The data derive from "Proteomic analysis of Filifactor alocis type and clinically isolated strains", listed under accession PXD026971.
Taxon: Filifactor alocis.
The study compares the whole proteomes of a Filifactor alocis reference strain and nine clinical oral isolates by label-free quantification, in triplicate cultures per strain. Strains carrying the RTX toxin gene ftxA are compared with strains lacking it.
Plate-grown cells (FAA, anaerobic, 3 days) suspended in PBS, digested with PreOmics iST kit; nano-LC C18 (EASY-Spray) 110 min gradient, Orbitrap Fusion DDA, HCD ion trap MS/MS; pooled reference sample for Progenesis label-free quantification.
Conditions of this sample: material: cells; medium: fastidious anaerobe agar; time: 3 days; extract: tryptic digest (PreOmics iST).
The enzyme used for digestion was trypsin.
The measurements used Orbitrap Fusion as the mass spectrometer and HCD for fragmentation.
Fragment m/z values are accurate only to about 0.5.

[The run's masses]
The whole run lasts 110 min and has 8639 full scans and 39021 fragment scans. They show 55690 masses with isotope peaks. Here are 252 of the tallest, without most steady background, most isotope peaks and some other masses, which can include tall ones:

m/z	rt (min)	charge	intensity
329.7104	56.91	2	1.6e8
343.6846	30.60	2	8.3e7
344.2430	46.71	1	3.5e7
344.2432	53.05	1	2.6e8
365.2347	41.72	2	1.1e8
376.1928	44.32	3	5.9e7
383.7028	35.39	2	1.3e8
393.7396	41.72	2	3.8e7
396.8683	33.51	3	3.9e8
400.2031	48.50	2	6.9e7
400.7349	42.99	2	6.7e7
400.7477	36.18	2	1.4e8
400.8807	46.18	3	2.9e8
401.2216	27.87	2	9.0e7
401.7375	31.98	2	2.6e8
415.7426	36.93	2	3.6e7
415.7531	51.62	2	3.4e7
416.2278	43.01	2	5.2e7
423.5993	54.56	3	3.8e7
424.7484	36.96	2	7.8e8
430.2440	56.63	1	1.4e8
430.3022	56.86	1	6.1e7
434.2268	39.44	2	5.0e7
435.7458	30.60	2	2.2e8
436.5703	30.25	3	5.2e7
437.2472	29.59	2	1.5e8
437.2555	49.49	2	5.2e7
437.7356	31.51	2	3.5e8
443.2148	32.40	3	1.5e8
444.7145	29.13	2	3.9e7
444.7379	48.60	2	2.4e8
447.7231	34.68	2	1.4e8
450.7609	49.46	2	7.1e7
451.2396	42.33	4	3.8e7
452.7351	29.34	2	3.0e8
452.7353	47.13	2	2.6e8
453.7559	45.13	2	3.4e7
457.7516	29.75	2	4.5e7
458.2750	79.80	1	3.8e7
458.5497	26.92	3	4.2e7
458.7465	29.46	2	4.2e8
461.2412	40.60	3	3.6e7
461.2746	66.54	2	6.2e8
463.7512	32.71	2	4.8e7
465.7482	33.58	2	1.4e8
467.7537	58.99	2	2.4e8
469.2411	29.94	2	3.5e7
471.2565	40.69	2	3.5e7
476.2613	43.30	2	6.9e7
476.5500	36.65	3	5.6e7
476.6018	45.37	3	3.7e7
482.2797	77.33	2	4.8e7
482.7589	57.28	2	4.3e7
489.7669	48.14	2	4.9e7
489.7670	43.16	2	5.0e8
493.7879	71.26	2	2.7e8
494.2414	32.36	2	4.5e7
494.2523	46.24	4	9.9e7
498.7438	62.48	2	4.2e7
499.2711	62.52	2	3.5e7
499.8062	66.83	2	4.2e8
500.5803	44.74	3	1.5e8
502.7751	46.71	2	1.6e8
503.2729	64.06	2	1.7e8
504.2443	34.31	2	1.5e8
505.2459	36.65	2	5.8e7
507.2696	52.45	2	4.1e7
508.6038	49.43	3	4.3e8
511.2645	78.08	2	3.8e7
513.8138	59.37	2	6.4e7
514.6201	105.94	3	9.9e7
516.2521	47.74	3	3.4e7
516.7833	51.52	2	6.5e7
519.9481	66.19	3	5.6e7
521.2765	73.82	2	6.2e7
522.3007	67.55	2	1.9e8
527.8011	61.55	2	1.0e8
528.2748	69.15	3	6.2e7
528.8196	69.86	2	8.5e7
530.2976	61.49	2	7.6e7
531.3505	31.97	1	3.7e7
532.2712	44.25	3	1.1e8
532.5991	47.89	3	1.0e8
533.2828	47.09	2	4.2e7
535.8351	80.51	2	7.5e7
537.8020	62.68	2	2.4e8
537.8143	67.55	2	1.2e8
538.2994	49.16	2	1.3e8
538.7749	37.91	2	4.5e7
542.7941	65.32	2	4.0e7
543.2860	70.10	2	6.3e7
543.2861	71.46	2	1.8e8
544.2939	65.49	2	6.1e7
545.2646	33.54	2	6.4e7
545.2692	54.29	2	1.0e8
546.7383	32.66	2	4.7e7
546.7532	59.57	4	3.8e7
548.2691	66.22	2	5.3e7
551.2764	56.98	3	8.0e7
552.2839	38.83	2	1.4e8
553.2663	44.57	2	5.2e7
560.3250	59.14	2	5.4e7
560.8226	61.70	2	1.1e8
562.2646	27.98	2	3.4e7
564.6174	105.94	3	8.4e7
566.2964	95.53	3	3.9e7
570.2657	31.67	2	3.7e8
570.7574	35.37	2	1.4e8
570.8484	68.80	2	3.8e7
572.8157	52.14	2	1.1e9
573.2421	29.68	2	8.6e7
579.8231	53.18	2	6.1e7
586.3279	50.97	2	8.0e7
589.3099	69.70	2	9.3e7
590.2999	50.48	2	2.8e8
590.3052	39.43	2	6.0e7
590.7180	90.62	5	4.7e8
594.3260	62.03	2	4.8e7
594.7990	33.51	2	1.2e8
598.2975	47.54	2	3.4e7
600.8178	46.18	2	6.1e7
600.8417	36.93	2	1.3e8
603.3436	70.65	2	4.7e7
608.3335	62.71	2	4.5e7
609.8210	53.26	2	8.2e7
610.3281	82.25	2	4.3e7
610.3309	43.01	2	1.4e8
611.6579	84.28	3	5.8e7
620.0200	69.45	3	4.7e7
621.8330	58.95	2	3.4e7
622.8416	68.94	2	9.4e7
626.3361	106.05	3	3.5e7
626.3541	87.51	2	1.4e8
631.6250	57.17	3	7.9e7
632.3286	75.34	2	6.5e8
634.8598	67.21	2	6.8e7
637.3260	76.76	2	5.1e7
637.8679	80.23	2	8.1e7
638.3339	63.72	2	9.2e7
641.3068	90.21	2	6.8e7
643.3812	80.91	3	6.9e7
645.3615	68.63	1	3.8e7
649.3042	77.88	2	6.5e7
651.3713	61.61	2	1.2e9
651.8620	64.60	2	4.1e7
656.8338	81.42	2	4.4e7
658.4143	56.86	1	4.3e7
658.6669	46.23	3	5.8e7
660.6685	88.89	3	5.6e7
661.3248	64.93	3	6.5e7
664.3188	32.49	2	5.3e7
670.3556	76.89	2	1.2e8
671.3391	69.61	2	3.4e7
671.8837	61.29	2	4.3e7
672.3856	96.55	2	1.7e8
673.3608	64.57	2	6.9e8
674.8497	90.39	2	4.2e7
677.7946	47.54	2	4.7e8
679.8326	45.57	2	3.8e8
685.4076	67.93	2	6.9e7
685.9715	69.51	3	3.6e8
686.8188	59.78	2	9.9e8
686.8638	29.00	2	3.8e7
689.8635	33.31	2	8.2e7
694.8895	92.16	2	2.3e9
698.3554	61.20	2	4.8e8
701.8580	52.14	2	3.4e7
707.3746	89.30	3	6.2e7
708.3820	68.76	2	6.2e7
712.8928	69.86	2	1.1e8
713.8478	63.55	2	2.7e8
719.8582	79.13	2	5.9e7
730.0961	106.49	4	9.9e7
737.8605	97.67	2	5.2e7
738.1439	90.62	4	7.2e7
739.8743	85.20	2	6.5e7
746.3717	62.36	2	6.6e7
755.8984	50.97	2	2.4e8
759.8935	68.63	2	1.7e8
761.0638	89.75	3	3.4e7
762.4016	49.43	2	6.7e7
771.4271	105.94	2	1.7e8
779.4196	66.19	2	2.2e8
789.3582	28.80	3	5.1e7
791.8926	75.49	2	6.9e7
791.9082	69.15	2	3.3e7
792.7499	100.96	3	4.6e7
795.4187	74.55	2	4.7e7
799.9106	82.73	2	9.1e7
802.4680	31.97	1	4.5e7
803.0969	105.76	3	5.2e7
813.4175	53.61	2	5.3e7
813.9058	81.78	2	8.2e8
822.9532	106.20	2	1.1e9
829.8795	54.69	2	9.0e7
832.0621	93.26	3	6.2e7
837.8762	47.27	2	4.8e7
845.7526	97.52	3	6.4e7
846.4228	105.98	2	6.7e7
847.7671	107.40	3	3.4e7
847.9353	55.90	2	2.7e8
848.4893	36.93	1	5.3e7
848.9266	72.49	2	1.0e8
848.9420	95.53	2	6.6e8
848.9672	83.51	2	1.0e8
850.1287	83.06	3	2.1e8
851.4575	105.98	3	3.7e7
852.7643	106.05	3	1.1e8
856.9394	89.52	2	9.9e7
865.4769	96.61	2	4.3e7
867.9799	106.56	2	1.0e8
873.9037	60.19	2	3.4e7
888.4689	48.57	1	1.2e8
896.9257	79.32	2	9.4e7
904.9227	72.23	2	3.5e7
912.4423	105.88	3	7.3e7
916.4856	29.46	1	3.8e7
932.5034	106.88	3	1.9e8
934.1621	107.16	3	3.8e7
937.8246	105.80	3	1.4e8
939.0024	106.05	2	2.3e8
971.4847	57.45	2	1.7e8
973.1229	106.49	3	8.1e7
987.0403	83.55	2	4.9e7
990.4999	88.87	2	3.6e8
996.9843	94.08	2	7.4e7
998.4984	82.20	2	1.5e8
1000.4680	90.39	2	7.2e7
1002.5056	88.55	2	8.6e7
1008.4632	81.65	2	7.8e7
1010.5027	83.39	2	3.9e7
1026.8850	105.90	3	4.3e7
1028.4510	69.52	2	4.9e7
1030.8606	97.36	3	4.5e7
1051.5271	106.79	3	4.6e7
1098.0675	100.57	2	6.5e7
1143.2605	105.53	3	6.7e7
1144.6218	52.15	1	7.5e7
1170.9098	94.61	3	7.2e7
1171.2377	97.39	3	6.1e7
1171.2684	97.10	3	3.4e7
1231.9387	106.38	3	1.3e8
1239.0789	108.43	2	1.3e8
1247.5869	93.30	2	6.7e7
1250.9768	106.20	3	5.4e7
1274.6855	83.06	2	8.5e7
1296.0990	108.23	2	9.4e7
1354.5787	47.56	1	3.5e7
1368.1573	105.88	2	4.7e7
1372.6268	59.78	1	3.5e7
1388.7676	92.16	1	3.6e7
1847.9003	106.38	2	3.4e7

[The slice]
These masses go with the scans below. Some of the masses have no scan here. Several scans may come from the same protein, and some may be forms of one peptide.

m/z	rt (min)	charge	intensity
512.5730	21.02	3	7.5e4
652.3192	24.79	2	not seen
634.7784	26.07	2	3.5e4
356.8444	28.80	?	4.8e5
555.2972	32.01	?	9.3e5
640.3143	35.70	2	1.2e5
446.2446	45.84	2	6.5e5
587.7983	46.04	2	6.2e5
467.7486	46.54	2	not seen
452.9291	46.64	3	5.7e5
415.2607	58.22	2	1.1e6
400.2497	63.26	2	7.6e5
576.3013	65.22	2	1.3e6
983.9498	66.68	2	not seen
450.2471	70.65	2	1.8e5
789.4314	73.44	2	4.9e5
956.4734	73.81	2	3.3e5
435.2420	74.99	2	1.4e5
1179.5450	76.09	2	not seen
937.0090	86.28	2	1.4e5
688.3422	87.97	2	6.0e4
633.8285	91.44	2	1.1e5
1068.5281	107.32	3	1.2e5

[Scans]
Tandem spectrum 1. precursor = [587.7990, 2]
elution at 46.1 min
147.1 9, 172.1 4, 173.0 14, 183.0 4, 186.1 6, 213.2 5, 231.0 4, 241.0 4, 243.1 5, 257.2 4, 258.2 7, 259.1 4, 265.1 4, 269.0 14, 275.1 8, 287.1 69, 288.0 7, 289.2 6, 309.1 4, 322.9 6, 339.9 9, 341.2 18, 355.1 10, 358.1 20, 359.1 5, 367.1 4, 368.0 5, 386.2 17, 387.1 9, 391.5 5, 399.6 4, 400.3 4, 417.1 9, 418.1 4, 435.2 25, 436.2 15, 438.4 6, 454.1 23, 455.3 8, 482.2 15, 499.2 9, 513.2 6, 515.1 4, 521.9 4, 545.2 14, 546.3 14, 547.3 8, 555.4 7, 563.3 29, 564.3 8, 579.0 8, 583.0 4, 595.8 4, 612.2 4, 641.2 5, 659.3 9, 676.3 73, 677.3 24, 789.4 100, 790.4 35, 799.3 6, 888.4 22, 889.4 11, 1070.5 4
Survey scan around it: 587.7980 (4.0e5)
Fragment annotation:
y1 147.1
y2 275.1
y3 435.2
y4 563.3
y5 676.3
y6 789.4
y7 888.4
b2 173.0
b3 287.1
b4 386.2
b5 499.2
b6 612.2
y2-18 257.2
y2-17 258.2
y3-18 417.1
y4-18 545.2
y4-17 546.3
y5-17 659.3
b3-18 269.0
b5-17 482.2
a4 358.1
y4 isotope 564.3
y5 isotope 677.3
y6 isotope 790.4
y7 isotope 889.4
Sequences that fit:
#1 DGNVLLQC(cam)QK [confident]
From: Beta sliding clamp (dnaN, D6GSV8)

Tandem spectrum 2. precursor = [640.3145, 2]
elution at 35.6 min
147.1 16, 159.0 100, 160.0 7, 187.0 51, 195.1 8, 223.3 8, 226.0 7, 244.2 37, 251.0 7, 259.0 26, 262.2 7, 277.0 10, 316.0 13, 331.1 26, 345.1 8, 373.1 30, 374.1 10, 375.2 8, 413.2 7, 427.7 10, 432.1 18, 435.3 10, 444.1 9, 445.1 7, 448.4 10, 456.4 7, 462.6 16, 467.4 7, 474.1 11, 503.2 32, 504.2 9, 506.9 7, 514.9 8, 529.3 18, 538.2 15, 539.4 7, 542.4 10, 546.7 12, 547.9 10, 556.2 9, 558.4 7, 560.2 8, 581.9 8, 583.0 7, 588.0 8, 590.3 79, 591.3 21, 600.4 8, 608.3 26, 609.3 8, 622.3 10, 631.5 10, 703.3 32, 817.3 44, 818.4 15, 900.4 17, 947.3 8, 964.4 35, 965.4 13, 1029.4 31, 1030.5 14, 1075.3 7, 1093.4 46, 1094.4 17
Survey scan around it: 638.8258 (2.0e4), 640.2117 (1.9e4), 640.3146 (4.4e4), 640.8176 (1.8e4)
Fragment annotation:
y1 147.1
y2 244.2
y3 331.1
y4 432.1
y5 503.2
y6 590.3
y7 703.3
y8 817.3
y9 964.4
y10 1093.4
b2 187.0
b3 316.0
y2-18 226.0
y9-17 947.3
y10-18 1075.3
b5-17 560.2
a2 159.0
precursor-18^2 631.5
y5 isotope 504.2
y6 isotope 591.3
y8 isotope 818.4
y9 isotope 965.4
y10 isotope 1094.4
Sequences that fit:
#1 SVEM(ox)NLSATSPK [confident]
From: Probable GTP-binding protein EngB (engB, D6GRS4)

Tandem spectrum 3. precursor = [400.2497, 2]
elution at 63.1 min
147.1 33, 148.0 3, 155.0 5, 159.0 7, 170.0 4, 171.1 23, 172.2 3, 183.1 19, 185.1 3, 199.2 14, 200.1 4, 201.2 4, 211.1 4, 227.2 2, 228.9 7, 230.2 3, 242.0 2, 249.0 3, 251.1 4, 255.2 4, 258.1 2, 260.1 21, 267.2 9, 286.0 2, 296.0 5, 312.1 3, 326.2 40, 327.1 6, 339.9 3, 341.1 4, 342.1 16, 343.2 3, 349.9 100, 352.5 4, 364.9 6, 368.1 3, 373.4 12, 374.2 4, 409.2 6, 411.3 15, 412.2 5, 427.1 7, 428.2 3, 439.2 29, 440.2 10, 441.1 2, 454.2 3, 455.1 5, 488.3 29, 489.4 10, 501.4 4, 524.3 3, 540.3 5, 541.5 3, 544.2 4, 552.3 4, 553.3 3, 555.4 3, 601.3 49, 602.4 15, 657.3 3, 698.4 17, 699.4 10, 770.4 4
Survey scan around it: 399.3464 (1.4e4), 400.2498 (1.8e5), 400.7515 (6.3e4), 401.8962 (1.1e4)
Fragment annotation:
y1 147.1
y2 260.1
y3 373.4
y4 488.3
y5 601.3
y6 698.4
y6^2 349.9
b2 199.2
b3 312.1
b5 540.3
b4-18 409.2
a2 171.1
y3 isotope 374.2
y4 isotope 489.4
y5 isotope 602.4
y6 isotope 699.4
Sequences that fit:
#1 TPLDILK [confident]
From: Beta sliding clamp (dnaN, D6GSV8)

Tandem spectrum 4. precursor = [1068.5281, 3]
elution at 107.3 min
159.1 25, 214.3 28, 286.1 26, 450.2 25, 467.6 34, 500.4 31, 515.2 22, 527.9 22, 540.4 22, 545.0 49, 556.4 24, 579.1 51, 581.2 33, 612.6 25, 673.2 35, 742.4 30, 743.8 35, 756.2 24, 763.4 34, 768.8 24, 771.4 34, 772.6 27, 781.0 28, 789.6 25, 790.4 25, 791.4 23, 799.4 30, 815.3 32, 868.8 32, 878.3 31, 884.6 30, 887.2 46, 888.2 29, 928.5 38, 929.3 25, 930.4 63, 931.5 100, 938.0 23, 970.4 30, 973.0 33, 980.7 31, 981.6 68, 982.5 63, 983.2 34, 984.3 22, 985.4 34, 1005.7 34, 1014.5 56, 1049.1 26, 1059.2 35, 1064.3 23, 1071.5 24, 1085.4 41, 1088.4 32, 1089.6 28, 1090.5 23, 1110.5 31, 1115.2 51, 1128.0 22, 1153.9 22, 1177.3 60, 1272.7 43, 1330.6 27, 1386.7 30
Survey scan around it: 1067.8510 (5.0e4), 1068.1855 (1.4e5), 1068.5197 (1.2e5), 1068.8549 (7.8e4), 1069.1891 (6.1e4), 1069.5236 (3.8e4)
Fragment annotation:
y3 450.2
y4 579.1
y6 763.4
y7 878.3
y9 1088.4
y9^2 545.0
y11 1272.7
y13 1386.7
y18^2 981.6
b10 985.4
y2-17 286.1
y9-17 1071.5
b8-17 742.4
a2 159.1
Sequences that fit:
#1 DADNANSALLVGVTPDDFGGPSPLDAIEFQR picked at isotope +2 [probable]
From: FAD-dependent protein C-terminal domain-containing protein (HMPREF0389_00380, D6GS24)

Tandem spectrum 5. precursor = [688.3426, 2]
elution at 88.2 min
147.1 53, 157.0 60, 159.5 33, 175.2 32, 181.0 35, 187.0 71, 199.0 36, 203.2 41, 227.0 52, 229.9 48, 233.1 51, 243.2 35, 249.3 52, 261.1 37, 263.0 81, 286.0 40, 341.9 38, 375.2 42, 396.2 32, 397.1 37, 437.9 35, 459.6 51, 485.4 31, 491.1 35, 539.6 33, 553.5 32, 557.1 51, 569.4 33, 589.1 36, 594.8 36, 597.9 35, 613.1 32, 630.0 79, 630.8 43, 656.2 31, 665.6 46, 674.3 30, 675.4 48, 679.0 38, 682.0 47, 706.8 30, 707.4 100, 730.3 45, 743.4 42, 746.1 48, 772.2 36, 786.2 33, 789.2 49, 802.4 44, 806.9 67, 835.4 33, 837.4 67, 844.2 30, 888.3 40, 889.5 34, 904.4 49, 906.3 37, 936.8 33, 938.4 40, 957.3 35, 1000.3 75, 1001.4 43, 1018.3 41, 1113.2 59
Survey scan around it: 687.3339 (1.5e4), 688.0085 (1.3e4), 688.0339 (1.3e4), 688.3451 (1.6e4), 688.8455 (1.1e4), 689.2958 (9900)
Fragment annotation:
y1 147.1
y3 375.2
y6 674.3
y7 837.4
y8 1000.3
y9^2 557.1
b2 263.0
a7 844.2
precursor-18^2 679.0
Sequences that fit:
#1 FDIYYGIEDLK [likely]
From: ABC transporter, substrate-binding protein, family 5 (HMPREF0389_00603, D6GPI3), if the peptide is right

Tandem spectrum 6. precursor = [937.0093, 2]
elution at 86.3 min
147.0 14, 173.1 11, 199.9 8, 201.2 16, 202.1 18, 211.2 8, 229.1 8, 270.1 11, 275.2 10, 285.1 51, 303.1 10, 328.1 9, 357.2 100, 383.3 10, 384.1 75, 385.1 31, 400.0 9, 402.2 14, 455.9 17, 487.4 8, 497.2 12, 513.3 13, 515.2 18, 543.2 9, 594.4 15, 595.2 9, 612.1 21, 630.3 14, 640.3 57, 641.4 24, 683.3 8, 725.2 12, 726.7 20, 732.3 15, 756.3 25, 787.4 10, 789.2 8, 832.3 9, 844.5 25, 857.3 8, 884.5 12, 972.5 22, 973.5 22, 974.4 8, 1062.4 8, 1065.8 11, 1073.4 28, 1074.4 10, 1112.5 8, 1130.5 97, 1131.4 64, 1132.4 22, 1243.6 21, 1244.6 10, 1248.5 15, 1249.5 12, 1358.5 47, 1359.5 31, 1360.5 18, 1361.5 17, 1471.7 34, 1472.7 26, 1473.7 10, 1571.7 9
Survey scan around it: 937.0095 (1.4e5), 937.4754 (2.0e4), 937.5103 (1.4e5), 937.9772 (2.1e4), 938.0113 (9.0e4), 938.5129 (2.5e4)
Fragment annotation:
y1 147.0
y3 357.2
y5 543.2
y6 640.3
y7 787.4
y8 844.5
y10 972.5
y11 1073.4
y12 1130.5
y13 1243.6
y14 1358.5
y15 1471.7
b2 202.1
b3 303.1
b4 402.2
b5 515.2
b6 630.3
y12-18 1112.5
b3-18 285.1
b4-18 384.1
b5-18 497.2
b7-18 725.2
a3 275.2
y6 isotope 641.4
y11 isotope 1074.4
y12 isotope 1131.4
y13 isotope 1244.6
y14 isotope 1359.5
y15 isotope 1472.7
Sequences that fit:
#1 NSTVIDIGTGAGFPSVPIK [confident]
From: Ribosomal RNA small subunit methyltransferase G (rsmG, D6GSW9)

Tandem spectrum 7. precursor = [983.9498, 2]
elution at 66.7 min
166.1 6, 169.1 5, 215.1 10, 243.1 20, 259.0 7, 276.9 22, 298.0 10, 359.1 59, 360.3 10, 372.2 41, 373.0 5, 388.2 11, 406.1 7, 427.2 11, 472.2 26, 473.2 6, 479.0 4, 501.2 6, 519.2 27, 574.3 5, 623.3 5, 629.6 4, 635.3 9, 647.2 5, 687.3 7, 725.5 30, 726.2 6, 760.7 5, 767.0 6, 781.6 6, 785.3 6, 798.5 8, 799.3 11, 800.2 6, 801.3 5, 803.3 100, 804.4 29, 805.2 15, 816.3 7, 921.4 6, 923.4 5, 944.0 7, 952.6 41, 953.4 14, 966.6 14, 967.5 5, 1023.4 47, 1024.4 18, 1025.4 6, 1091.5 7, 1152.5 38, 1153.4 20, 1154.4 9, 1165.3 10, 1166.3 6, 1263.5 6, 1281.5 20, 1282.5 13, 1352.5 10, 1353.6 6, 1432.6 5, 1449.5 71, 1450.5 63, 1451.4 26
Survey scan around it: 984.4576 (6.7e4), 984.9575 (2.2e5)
Fragment annotation: nothing assigned
Sequences that fit: unassigned

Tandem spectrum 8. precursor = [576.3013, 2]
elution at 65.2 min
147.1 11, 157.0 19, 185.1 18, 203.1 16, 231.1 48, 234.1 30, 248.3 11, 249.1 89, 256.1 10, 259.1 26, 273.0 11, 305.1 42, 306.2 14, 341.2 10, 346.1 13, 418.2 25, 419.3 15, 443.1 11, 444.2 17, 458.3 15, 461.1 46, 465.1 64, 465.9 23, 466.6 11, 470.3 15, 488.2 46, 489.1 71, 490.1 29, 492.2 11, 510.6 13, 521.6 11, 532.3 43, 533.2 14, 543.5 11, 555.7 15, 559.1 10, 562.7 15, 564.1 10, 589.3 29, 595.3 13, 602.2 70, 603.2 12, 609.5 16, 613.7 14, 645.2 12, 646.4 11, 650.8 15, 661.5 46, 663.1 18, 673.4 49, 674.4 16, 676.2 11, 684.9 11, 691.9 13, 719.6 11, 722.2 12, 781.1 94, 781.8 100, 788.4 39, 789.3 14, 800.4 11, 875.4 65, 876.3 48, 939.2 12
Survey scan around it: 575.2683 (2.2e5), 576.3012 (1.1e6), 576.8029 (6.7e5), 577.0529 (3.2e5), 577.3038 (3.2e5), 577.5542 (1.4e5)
Fragment annotation:
y1 147.1
y2 234.1
y3 305.1
y4 418.2
y5 489.1
y6 602.2
y7 673.4
y8 788.4
y9 875.4
b2-18 259.1
b3-18 346.1
b4-18 461.1
b6-18 645.2
a2 249.1
y5 isotope 490.1
y6 isotope 603.2
y7 isotope 674.4
y8 isotope 789.3
Sequences that fit:
#1 EFSDALAIASK [confident]
From: Beta sliding clamp (dnaN, D6GSV8)

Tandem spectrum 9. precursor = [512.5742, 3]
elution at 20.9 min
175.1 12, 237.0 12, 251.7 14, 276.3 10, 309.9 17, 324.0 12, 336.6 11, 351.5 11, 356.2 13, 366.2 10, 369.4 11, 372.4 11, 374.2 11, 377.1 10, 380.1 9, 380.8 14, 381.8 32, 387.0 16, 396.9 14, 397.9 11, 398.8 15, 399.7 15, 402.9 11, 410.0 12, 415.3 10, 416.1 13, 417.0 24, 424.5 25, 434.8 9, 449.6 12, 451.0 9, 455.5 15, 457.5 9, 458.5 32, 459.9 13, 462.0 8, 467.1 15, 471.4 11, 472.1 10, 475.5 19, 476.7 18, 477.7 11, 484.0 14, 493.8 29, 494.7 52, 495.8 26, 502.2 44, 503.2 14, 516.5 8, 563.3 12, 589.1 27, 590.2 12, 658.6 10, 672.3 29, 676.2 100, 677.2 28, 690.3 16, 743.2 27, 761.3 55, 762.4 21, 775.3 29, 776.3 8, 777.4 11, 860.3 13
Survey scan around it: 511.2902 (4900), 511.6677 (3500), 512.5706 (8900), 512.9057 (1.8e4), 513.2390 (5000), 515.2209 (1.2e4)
Fragment annotation:
y2 276.3
y4 502.2
y6 676.2
y7 775.3
b6 690.3
b7 761.3
b8 860.3
b6-18 672.3
y4 isotope 503.2
y6 isotope 677.2
b7 isotope 762.4
y7 isotope 776.3
Sequences that fit:
#1 KTEDESAVSSPEEK [confident]
From: ABC transporter, substrate-binding protein, family 5 (HMPREF0389_00603, D6GPI3)

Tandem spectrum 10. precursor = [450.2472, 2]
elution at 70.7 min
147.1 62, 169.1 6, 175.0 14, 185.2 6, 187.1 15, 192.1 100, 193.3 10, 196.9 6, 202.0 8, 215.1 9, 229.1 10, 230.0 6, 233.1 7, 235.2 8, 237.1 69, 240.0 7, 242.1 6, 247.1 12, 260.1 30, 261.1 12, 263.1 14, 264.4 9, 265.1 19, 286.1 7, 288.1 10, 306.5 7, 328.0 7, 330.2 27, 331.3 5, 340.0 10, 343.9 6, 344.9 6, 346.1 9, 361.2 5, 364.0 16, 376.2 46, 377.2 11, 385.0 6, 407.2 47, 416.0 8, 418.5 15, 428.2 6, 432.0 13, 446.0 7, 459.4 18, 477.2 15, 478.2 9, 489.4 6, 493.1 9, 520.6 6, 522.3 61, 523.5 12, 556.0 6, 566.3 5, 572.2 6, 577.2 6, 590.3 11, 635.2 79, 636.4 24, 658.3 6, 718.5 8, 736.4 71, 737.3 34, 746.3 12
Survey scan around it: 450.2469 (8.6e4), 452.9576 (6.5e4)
Fragment annotation:
y1 147.1
y2 260.1
y3 407.2
y4 522.3
y5 635.2
y6 736.4
b2 265.1
b4 493.1
y2-18 242.1
y6-18 718.5
b2-18 247.1
a2 237.1
y4 isotope 523.5
y5 isotope 636.4
y6 isotope 737.3
Sequences that fit:
#1 YTIDFLK [possible]
#2 YTLDFIK [possible]
From: ABC transporter, substrate-binding protein, family 5 (HMPREF0389_00603, D6GPI3)

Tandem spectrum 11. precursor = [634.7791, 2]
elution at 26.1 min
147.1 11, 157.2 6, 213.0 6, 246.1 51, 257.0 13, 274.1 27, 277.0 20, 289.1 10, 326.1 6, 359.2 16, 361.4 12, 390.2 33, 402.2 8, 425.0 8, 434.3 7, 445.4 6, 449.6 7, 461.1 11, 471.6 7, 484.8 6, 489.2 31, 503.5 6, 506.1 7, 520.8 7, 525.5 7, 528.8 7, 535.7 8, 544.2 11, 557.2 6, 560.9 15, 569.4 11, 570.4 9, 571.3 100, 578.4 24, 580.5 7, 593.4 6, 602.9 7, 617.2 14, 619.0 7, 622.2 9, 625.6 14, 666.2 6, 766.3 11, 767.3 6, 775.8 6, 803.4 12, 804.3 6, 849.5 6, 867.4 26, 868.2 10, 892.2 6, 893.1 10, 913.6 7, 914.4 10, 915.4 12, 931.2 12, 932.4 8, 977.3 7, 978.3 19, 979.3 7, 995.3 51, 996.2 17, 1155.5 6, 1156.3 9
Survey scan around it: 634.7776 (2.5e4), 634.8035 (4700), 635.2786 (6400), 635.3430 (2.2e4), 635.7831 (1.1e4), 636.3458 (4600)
Fragment annotation:
y1 147.1
y3 361.4
y6 766.3
y7 867.4
y7^2 434.3
y8 995.3
y9 1155.5
y9^2 578.4
b2 274.1
b3 402.2
y7-18 849.5
y8-18 977.3
y8-17 978.3
y8-18^2 489.2
y9-18^2 569.4
y2 or a2 246.1
precursor-18^2 625.6
y6 isotope 767.3
y7 isotope 868.2
y8-17 isotope 979.3
y8 isotope 996.2
Sequences that fit:
#1 LC(cam)QTM(ox)EEDVK [confident]
From: Beta sliding clamp (dnaN, D6GSV8)

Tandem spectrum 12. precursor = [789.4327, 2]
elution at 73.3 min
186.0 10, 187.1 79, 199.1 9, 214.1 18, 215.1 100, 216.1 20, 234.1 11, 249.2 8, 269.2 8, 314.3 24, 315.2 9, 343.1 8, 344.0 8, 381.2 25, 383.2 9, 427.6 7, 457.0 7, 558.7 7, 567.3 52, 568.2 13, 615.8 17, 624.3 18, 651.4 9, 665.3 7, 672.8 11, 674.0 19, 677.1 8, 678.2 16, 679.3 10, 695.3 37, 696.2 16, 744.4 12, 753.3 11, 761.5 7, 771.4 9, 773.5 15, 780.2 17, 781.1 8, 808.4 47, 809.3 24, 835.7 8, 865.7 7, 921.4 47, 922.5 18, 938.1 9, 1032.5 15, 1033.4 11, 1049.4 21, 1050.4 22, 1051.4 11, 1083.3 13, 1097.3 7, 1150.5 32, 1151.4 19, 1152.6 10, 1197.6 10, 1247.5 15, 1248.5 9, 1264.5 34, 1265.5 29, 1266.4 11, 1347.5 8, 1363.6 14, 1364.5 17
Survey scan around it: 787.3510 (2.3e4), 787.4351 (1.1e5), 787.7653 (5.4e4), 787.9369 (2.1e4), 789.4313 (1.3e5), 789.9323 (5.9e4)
Fragment annotation:
y2 234.1
y3 381.2
y5 567.3
y6 695.3
y7 808.4
y8 921.4
y9 1049.4
y10 1150.5
y11 1264.5
y12 1363.6
b2 215.1
b3 314.3
b11 1197.6
y6-17 678.2
y9-17 1032.5
y11-17 1247.5
b7-17 753.3
b10-18 1050.4
a2 187.1
precursor-18^2 780.2
y5 isotope 568.2
y6 isotope 696.2
y7 isotope 809.3
y8 isotope 922.5
y9-17 isotope 1033.4
b10-18 isotope 1051.4
y10 isotope 1151.4
y11-17 isotope 1248.5
y11 isotope 1265.5
Sequences that fit:
#1 TLVNTQLIQGEFSK [confident]
From: Beta sliding clamp (dnaN, D6GSV8)

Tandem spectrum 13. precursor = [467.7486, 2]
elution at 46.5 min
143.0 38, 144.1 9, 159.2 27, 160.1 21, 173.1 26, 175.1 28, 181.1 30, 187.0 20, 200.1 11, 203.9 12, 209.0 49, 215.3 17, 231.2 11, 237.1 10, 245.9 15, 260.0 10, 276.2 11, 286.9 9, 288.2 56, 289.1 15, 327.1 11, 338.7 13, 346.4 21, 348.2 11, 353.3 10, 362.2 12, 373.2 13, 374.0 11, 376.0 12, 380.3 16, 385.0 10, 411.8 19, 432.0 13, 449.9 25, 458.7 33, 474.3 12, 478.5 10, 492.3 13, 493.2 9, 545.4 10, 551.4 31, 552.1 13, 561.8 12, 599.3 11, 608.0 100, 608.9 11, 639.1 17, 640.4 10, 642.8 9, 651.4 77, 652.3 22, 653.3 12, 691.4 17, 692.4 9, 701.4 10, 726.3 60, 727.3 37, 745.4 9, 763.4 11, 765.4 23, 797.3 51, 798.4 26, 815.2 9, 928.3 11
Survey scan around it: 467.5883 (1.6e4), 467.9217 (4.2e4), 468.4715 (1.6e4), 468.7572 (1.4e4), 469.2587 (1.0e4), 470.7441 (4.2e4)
Fragment annotation:
y1 175.1
y4 492.3
y6 726.3
y7 797.3
b2 209.0
a2 181.1
precursor-18^2 458.7
y6 isotope 727.3
y7 isotope 798.4
Sequences that fit:
#1 HASFLFGR [likely]
From: Beta sliding clamp (dnaN, D6GSV8), if the peptide is right

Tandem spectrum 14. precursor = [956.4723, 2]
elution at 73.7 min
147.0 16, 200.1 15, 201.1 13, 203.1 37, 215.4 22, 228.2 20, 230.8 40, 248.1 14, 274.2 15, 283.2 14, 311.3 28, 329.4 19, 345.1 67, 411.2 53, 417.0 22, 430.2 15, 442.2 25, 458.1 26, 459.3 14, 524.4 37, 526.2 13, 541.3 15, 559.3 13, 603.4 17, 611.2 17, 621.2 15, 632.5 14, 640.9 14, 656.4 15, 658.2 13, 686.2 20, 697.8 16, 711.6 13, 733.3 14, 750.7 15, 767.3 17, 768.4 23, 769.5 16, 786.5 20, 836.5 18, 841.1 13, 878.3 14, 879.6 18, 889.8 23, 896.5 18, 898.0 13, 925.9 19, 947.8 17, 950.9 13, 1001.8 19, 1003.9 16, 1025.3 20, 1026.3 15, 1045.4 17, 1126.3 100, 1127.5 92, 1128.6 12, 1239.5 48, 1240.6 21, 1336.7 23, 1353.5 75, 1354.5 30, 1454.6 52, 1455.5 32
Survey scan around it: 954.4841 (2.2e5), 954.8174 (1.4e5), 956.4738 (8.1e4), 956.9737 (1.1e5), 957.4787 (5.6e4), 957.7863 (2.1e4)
Fragment annotation:
y1 147.0
y2 248.1
y3 411.2
y4 524.4
y6 767.3
y7 896.5
y8 1025.3
y9 1126.3
y10 1239.5
y11 1353.5
y12 1454.6
b3 345.1
b4 458.1
b5 559.3
b7 786.5
y7-18 878.3
b7-18 768.4
a2 203.1
a4 430.2
y8 isotope 1026.3
y10 isotope 1240.6
y11 isotope 1354.5
y12 isotope 1455.5
Sequences that fit:
#1 VMNLTNITEENEIYTK [confident]
From: Ribosomal RNA small subunit methyltransferase G (rsmG, D6GSW9)

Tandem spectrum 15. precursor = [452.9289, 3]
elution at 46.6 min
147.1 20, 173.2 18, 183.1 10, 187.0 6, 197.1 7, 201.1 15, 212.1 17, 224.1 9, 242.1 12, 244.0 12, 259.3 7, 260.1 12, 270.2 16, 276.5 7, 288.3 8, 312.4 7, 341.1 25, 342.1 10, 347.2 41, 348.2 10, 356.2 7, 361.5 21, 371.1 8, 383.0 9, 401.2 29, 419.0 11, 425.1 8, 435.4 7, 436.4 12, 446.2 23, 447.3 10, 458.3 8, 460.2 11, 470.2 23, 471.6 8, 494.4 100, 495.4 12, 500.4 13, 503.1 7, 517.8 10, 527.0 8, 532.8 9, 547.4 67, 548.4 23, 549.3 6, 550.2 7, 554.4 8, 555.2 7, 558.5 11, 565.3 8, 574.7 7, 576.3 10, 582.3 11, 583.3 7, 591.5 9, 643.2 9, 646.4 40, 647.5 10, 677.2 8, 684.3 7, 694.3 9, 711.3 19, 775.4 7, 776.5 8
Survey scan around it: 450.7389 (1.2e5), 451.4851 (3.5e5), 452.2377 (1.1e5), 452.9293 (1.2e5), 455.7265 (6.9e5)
Fragment annotation:
y1 147.1
y2 260.1
y3 347.2
y4 446.2
y5 547.4
y6 646.4
y7 775.4
y10^2 558.5
b5 582.3
b6 711.3
b6^2 356.2
b5-17 565.3
b2-18 or y4^2 224.1
b2 or y2-18 242.1
y4 isotope 447.3
y5 isotope 548.4
y6 isotope 647.5
Sequences that fit:
#1 KLPNEEVTVSIK [confident]
From: Beta sliding clamp (dnaN, D6GSV8)

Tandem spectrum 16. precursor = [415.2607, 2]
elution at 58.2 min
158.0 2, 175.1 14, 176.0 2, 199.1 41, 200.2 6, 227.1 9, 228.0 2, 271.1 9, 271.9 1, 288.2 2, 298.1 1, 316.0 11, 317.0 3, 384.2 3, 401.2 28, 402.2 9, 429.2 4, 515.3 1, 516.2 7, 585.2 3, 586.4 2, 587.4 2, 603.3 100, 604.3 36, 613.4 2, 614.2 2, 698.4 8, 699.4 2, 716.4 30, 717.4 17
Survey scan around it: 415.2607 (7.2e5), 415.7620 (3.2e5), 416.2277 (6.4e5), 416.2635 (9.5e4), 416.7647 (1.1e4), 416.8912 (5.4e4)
Fragment annotation:
y1 175.1
y2 288.2
y3 401.2
y4 516.2
y5 603.3
y6 716.4
b2 227.1
b4 429.2
y1-17 158.0
y2-17 271.1
y3-17 384.2
y5-18 585.2
y6-18 698.4
a2 199.1
y3 isotope 402.2
y5 isotope 604.3
y6 isotope 717.4
Sequences that fit:
#1 ILSDIIR [confident]
From: Beta sliding clamp (dnaN, D6GSV8)

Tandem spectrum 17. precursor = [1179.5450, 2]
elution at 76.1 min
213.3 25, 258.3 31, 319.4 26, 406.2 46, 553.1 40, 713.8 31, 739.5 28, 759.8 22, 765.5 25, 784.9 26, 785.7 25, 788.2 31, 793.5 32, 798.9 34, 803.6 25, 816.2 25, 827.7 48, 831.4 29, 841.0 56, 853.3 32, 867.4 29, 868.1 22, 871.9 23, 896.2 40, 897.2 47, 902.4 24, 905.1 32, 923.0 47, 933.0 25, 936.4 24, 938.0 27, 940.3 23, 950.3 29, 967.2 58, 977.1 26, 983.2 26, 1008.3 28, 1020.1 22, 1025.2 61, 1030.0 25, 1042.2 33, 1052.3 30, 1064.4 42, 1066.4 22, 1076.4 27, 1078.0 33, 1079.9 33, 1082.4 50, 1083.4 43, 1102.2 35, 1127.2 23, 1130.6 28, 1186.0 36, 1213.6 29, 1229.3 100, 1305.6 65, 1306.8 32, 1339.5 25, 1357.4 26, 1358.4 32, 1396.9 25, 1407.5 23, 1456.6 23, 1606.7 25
Fragment annotation:
y4 406.2
y5 553.1
y10 896.2
y11 1025.2
y12 1082.4
y13 1229.3
y14 1357.4
y15 1456.6
b8 788.2
b9 902.4
y11-17 1008.3
y14-18 1339.5
b10-18 983.2
y12 isotope 1083.4
Sequences that fit:
#1 SGILDTNSNVQFGEGGAGTFSDGK [probable]
From: FAD-dependent protein C-terminal domain-containing protein (HMPREF0389_00380, D6GS24)

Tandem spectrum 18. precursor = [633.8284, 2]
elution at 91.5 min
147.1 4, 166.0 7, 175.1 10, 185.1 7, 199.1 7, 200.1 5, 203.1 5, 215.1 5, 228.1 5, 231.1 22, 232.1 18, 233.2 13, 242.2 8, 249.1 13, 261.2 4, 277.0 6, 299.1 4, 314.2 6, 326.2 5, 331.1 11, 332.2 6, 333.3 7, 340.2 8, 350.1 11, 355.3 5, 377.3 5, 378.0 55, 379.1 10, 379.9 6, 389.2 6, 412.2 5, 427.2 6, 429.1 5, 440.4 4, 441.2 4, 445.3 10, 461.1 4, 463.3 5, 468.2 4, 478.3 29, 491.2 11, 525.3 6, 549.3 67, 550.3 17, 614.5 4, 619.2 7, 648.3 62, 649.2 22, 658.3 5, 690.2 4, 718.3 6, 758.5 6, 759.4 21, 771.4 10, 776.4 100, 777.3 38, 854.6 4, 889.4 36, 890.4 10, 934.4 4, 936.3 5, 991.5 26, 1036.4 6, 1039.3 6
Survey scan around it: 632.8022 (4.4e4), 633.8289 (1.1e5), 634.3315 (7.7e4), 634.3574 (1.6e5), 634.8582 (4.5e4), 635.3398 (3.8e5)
Fragment annotation:
y1 175.1
y2 232.1
y3 331.1
y4 478.3
y5 549.3
y6 648.3
y7 776.4
y8 889.4
y8^2 445.3
b2 231.1
b3 378.0
b4 491.2
b5 619.2
b6 718.3
b8 936.3
y2-17 215.1
y3-17 314.2
y4-17 461.1
y7-17 759.4
b7-18 771.4
a2 203.1
a3 350.1
b3 isotope 379.1
y5 isotope 550.3
y6 isotope 649.2
y7 isotope 777.3
y8 isotope 890.4
Sequences that fit:
#1 DDFLQVAFVGR [confident]
From: Probable GTP-binding protein EngB (engB, D6GRS4)

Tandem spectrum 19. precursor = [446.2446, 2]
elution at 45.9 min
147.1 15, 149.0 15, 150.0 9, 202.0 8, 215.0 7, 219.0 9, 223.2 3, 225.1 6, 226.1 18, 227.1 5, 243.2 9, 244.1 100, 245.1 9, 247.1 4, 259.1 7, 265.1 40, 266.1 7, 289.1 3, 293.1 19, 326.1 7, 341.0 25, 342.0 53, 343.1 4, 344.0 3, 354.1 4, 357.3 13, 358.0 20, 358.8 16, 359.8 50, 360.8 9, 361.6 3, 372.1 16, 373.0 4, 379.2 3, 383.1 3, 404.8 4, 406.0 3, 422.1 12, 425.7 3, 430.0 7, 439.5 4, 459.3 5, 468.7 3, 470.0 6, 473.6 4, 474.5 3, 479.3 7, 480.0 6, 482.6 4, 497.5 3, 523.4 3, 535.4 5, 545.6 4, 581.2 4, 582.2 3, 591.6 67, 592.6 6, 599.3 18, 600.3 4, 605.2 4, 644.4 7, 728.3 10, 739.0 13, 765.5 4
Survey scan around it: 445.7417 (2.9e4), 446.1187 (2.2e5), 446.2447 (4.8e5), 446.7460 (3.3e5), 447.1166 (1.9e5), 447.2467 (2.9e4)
Fragment annotation:
y1 147.1
y2 244.1
y3 357.3
y5 599.3
y6 728.3
b2 293.1
b3 422.1
y2-18 226.1
a2 265.1
y5 isotope 600.3
Sequences that fit:
#1 YEEIIPK [confident]
From: Beta sliding clamp (dnaN, D6GSV8)

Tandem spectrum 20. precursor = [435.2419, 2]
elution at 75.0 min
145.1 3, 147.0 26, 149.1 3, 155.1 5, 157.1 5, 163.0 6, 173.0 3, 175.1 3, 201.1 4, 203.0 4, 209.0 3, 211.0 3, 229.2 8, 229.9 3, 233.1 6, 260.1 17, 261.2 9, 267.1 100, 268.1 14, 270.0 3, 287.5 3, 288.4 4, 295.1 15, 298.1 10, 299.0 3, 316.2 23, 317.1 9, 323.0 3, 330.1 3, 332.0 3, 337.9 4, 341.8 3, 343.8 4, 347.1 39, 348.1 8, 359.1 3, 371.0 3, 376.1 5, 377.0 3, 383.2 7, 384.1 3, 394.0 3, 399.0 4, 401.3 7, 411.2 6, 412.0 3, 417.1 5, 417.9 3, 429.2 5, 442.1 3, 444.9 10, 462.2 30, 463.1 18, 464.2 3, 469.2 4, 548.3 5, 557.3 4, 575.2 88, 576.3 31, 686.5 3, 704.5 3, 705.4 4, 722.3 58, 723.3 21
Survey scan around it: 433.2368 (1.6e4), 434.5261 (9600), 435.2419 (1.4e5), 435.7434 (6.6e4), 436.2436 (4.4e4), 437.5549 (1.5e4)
Fragment annotation:
y1 147.0
y2 260.1
y3 347.1
y4 462.2
y5 575.2
y6 722.3
b2 295.1
b6 723.3
y3-17 330.1
y5-18 557.3
a2 267.1
y5 isotope 576.3
Sequences that fit:
#1 FFLDSLK [confident]
From: Beta sliding clamp (dnaN, D6GSV8)

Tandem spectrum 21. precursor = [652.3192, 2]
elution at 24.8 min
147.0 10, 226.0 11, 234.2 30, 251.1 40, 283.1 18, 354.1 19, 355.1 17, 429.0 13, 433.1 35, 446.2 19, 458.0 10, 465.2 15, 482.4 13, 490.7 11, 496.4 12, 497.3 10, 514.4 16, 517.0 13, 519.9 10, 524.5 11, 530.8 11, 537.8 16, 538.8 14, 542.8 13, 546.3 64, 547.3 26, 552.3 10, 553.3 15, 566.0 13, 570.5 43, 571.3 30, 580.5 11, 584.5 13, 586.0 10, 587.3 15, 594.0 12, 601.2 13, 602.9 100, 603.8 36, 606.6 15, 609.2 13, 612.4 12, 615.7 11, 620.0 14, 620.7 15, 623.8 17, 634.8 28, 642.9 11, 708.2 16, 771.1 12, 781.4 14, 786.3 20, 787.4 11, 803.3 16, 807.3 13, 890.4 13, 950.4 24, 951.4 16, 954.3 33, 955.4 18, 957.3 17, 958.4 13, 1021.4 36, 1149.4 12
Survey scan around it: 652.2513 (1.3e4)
Fragment annotation:
y1 147.0
y2 234.2
y4 433.1
y5 546.3
y7 803.3
y8 950.4
y9 1021.4
y10 1149.4
y11^2 623.8
b3 283.1
b4 354.1
y7-17 786.3
y5 isotope 547.3
y7-17 isotope 787.4
y8 isotope 951.4
Sequences that fit:
#1 GPQAM(ox)QEIAQSK [confident]
From: Ribosomal RNA small subunit methyltransferase G (rsmG, D6GSW9)

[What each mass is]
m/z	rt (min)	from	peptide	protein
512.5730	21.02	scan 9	KTEDESAVSSPEEK	ABC transporter, substrate-binding protein, family 5 (D6GPI3)
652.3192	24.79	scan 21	GPQAM(ox)QEIAQSK	rsmG
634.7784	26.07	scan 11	LC(cam)QTM(ox)EEDVK	dnaN
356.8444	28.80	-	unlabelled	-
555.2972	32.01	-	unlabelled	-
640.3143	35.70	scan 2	SVEM(ox)NLSATSPK	engB
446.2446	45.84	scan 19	YEEIIPK	dnaN
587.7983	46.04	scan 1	DGNVLLQC(cam)QK	dnaN
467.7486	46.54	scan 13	HASFLFGR (uncertain)	dnaN, if the peptide is right
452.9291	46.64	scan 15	KLPNEEVTVSIK	dnaN
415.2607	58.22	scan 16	ILSDIIR	dnaN
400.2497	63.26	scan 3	TPLDILK	dnaN
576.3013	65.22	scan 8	EFSDALAIASK	dnaN
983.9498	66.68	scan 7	unlabelled	-
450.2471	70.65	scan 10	YTIDFLK (I or L uncertain)	ABC transporter, substrate-binding protein, family 5 (D6GPI3)
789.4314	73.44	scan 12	TLVNTQLIQGEFSK	dnaN
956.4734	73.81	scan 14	VMNLTNITEENEIYTK	rsmG
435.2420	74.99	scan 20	FFLDSLK	dnaN
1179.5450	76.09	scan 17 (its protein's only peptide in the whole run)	SGILDTNSNVQFGEGGAGTFSDGK	FAD-dependent protein C-terminal domain-containing protein (D6GS24) (rests on one peptide)
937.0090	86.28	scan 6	NSTVIDIGTGAGFPSVPIK	rsmG
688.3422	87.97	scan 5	FDIYYGIEDLK (uncertain)	ABC transporter, substrate-binding protein, family 5 (D6GPI3), if the peptide is right
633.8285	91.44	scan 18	DDFLQVAFVGR	engB
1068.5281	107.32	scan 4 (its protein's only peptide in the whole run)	DADNANSALLVGVTPDDFGGPSPLDAIEFQR picked at isotope +2	FAD-dependent protein C-terminal domain-containing protein (D6GS24) (rests on one peptide)

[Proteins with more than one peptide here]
- Scans 1, 3, 8, 11, 12, 15, 16, 19 and 20: 9 peptides of Beta sliding clamp (dnaN, D6GSV8). These scans cover residues 10-20, 26-32, 74-102, 205-214, 229-249 and 320-326 of its 363 residues. Scan 13 may belong here too.
- Scans 2 and 18: 2 peptides of Probable GTP-binding protein EngB (engB, D6GRS4). These scans cover residues 5-16 and 21-31 of its 203 residues.
- Scans 4 and 17: 2 peptides of FAD-dependent protein C-terminal domain-containing protein (HMPREF0389_00380, D6GS24). These scans cover residues 152-175 and 368-398 of its 545 residues.
- Scans 6, 14 and 21: 3 peptides of Ribosomal RNA small subunit methyltransferase G (rsmG, D6GSW9). These scans cover residues 38-53, 70-88 and 174-185 of its 237 residues.
- Scans 9 and 10: 2 peptides of ABC transporter, substrate-binding protein, family 5 (HMPREF0389_00603, D6GPI3). These scans cover residues 126-132 and 510-523 of its 530 residues. Scan 5 may belong here too.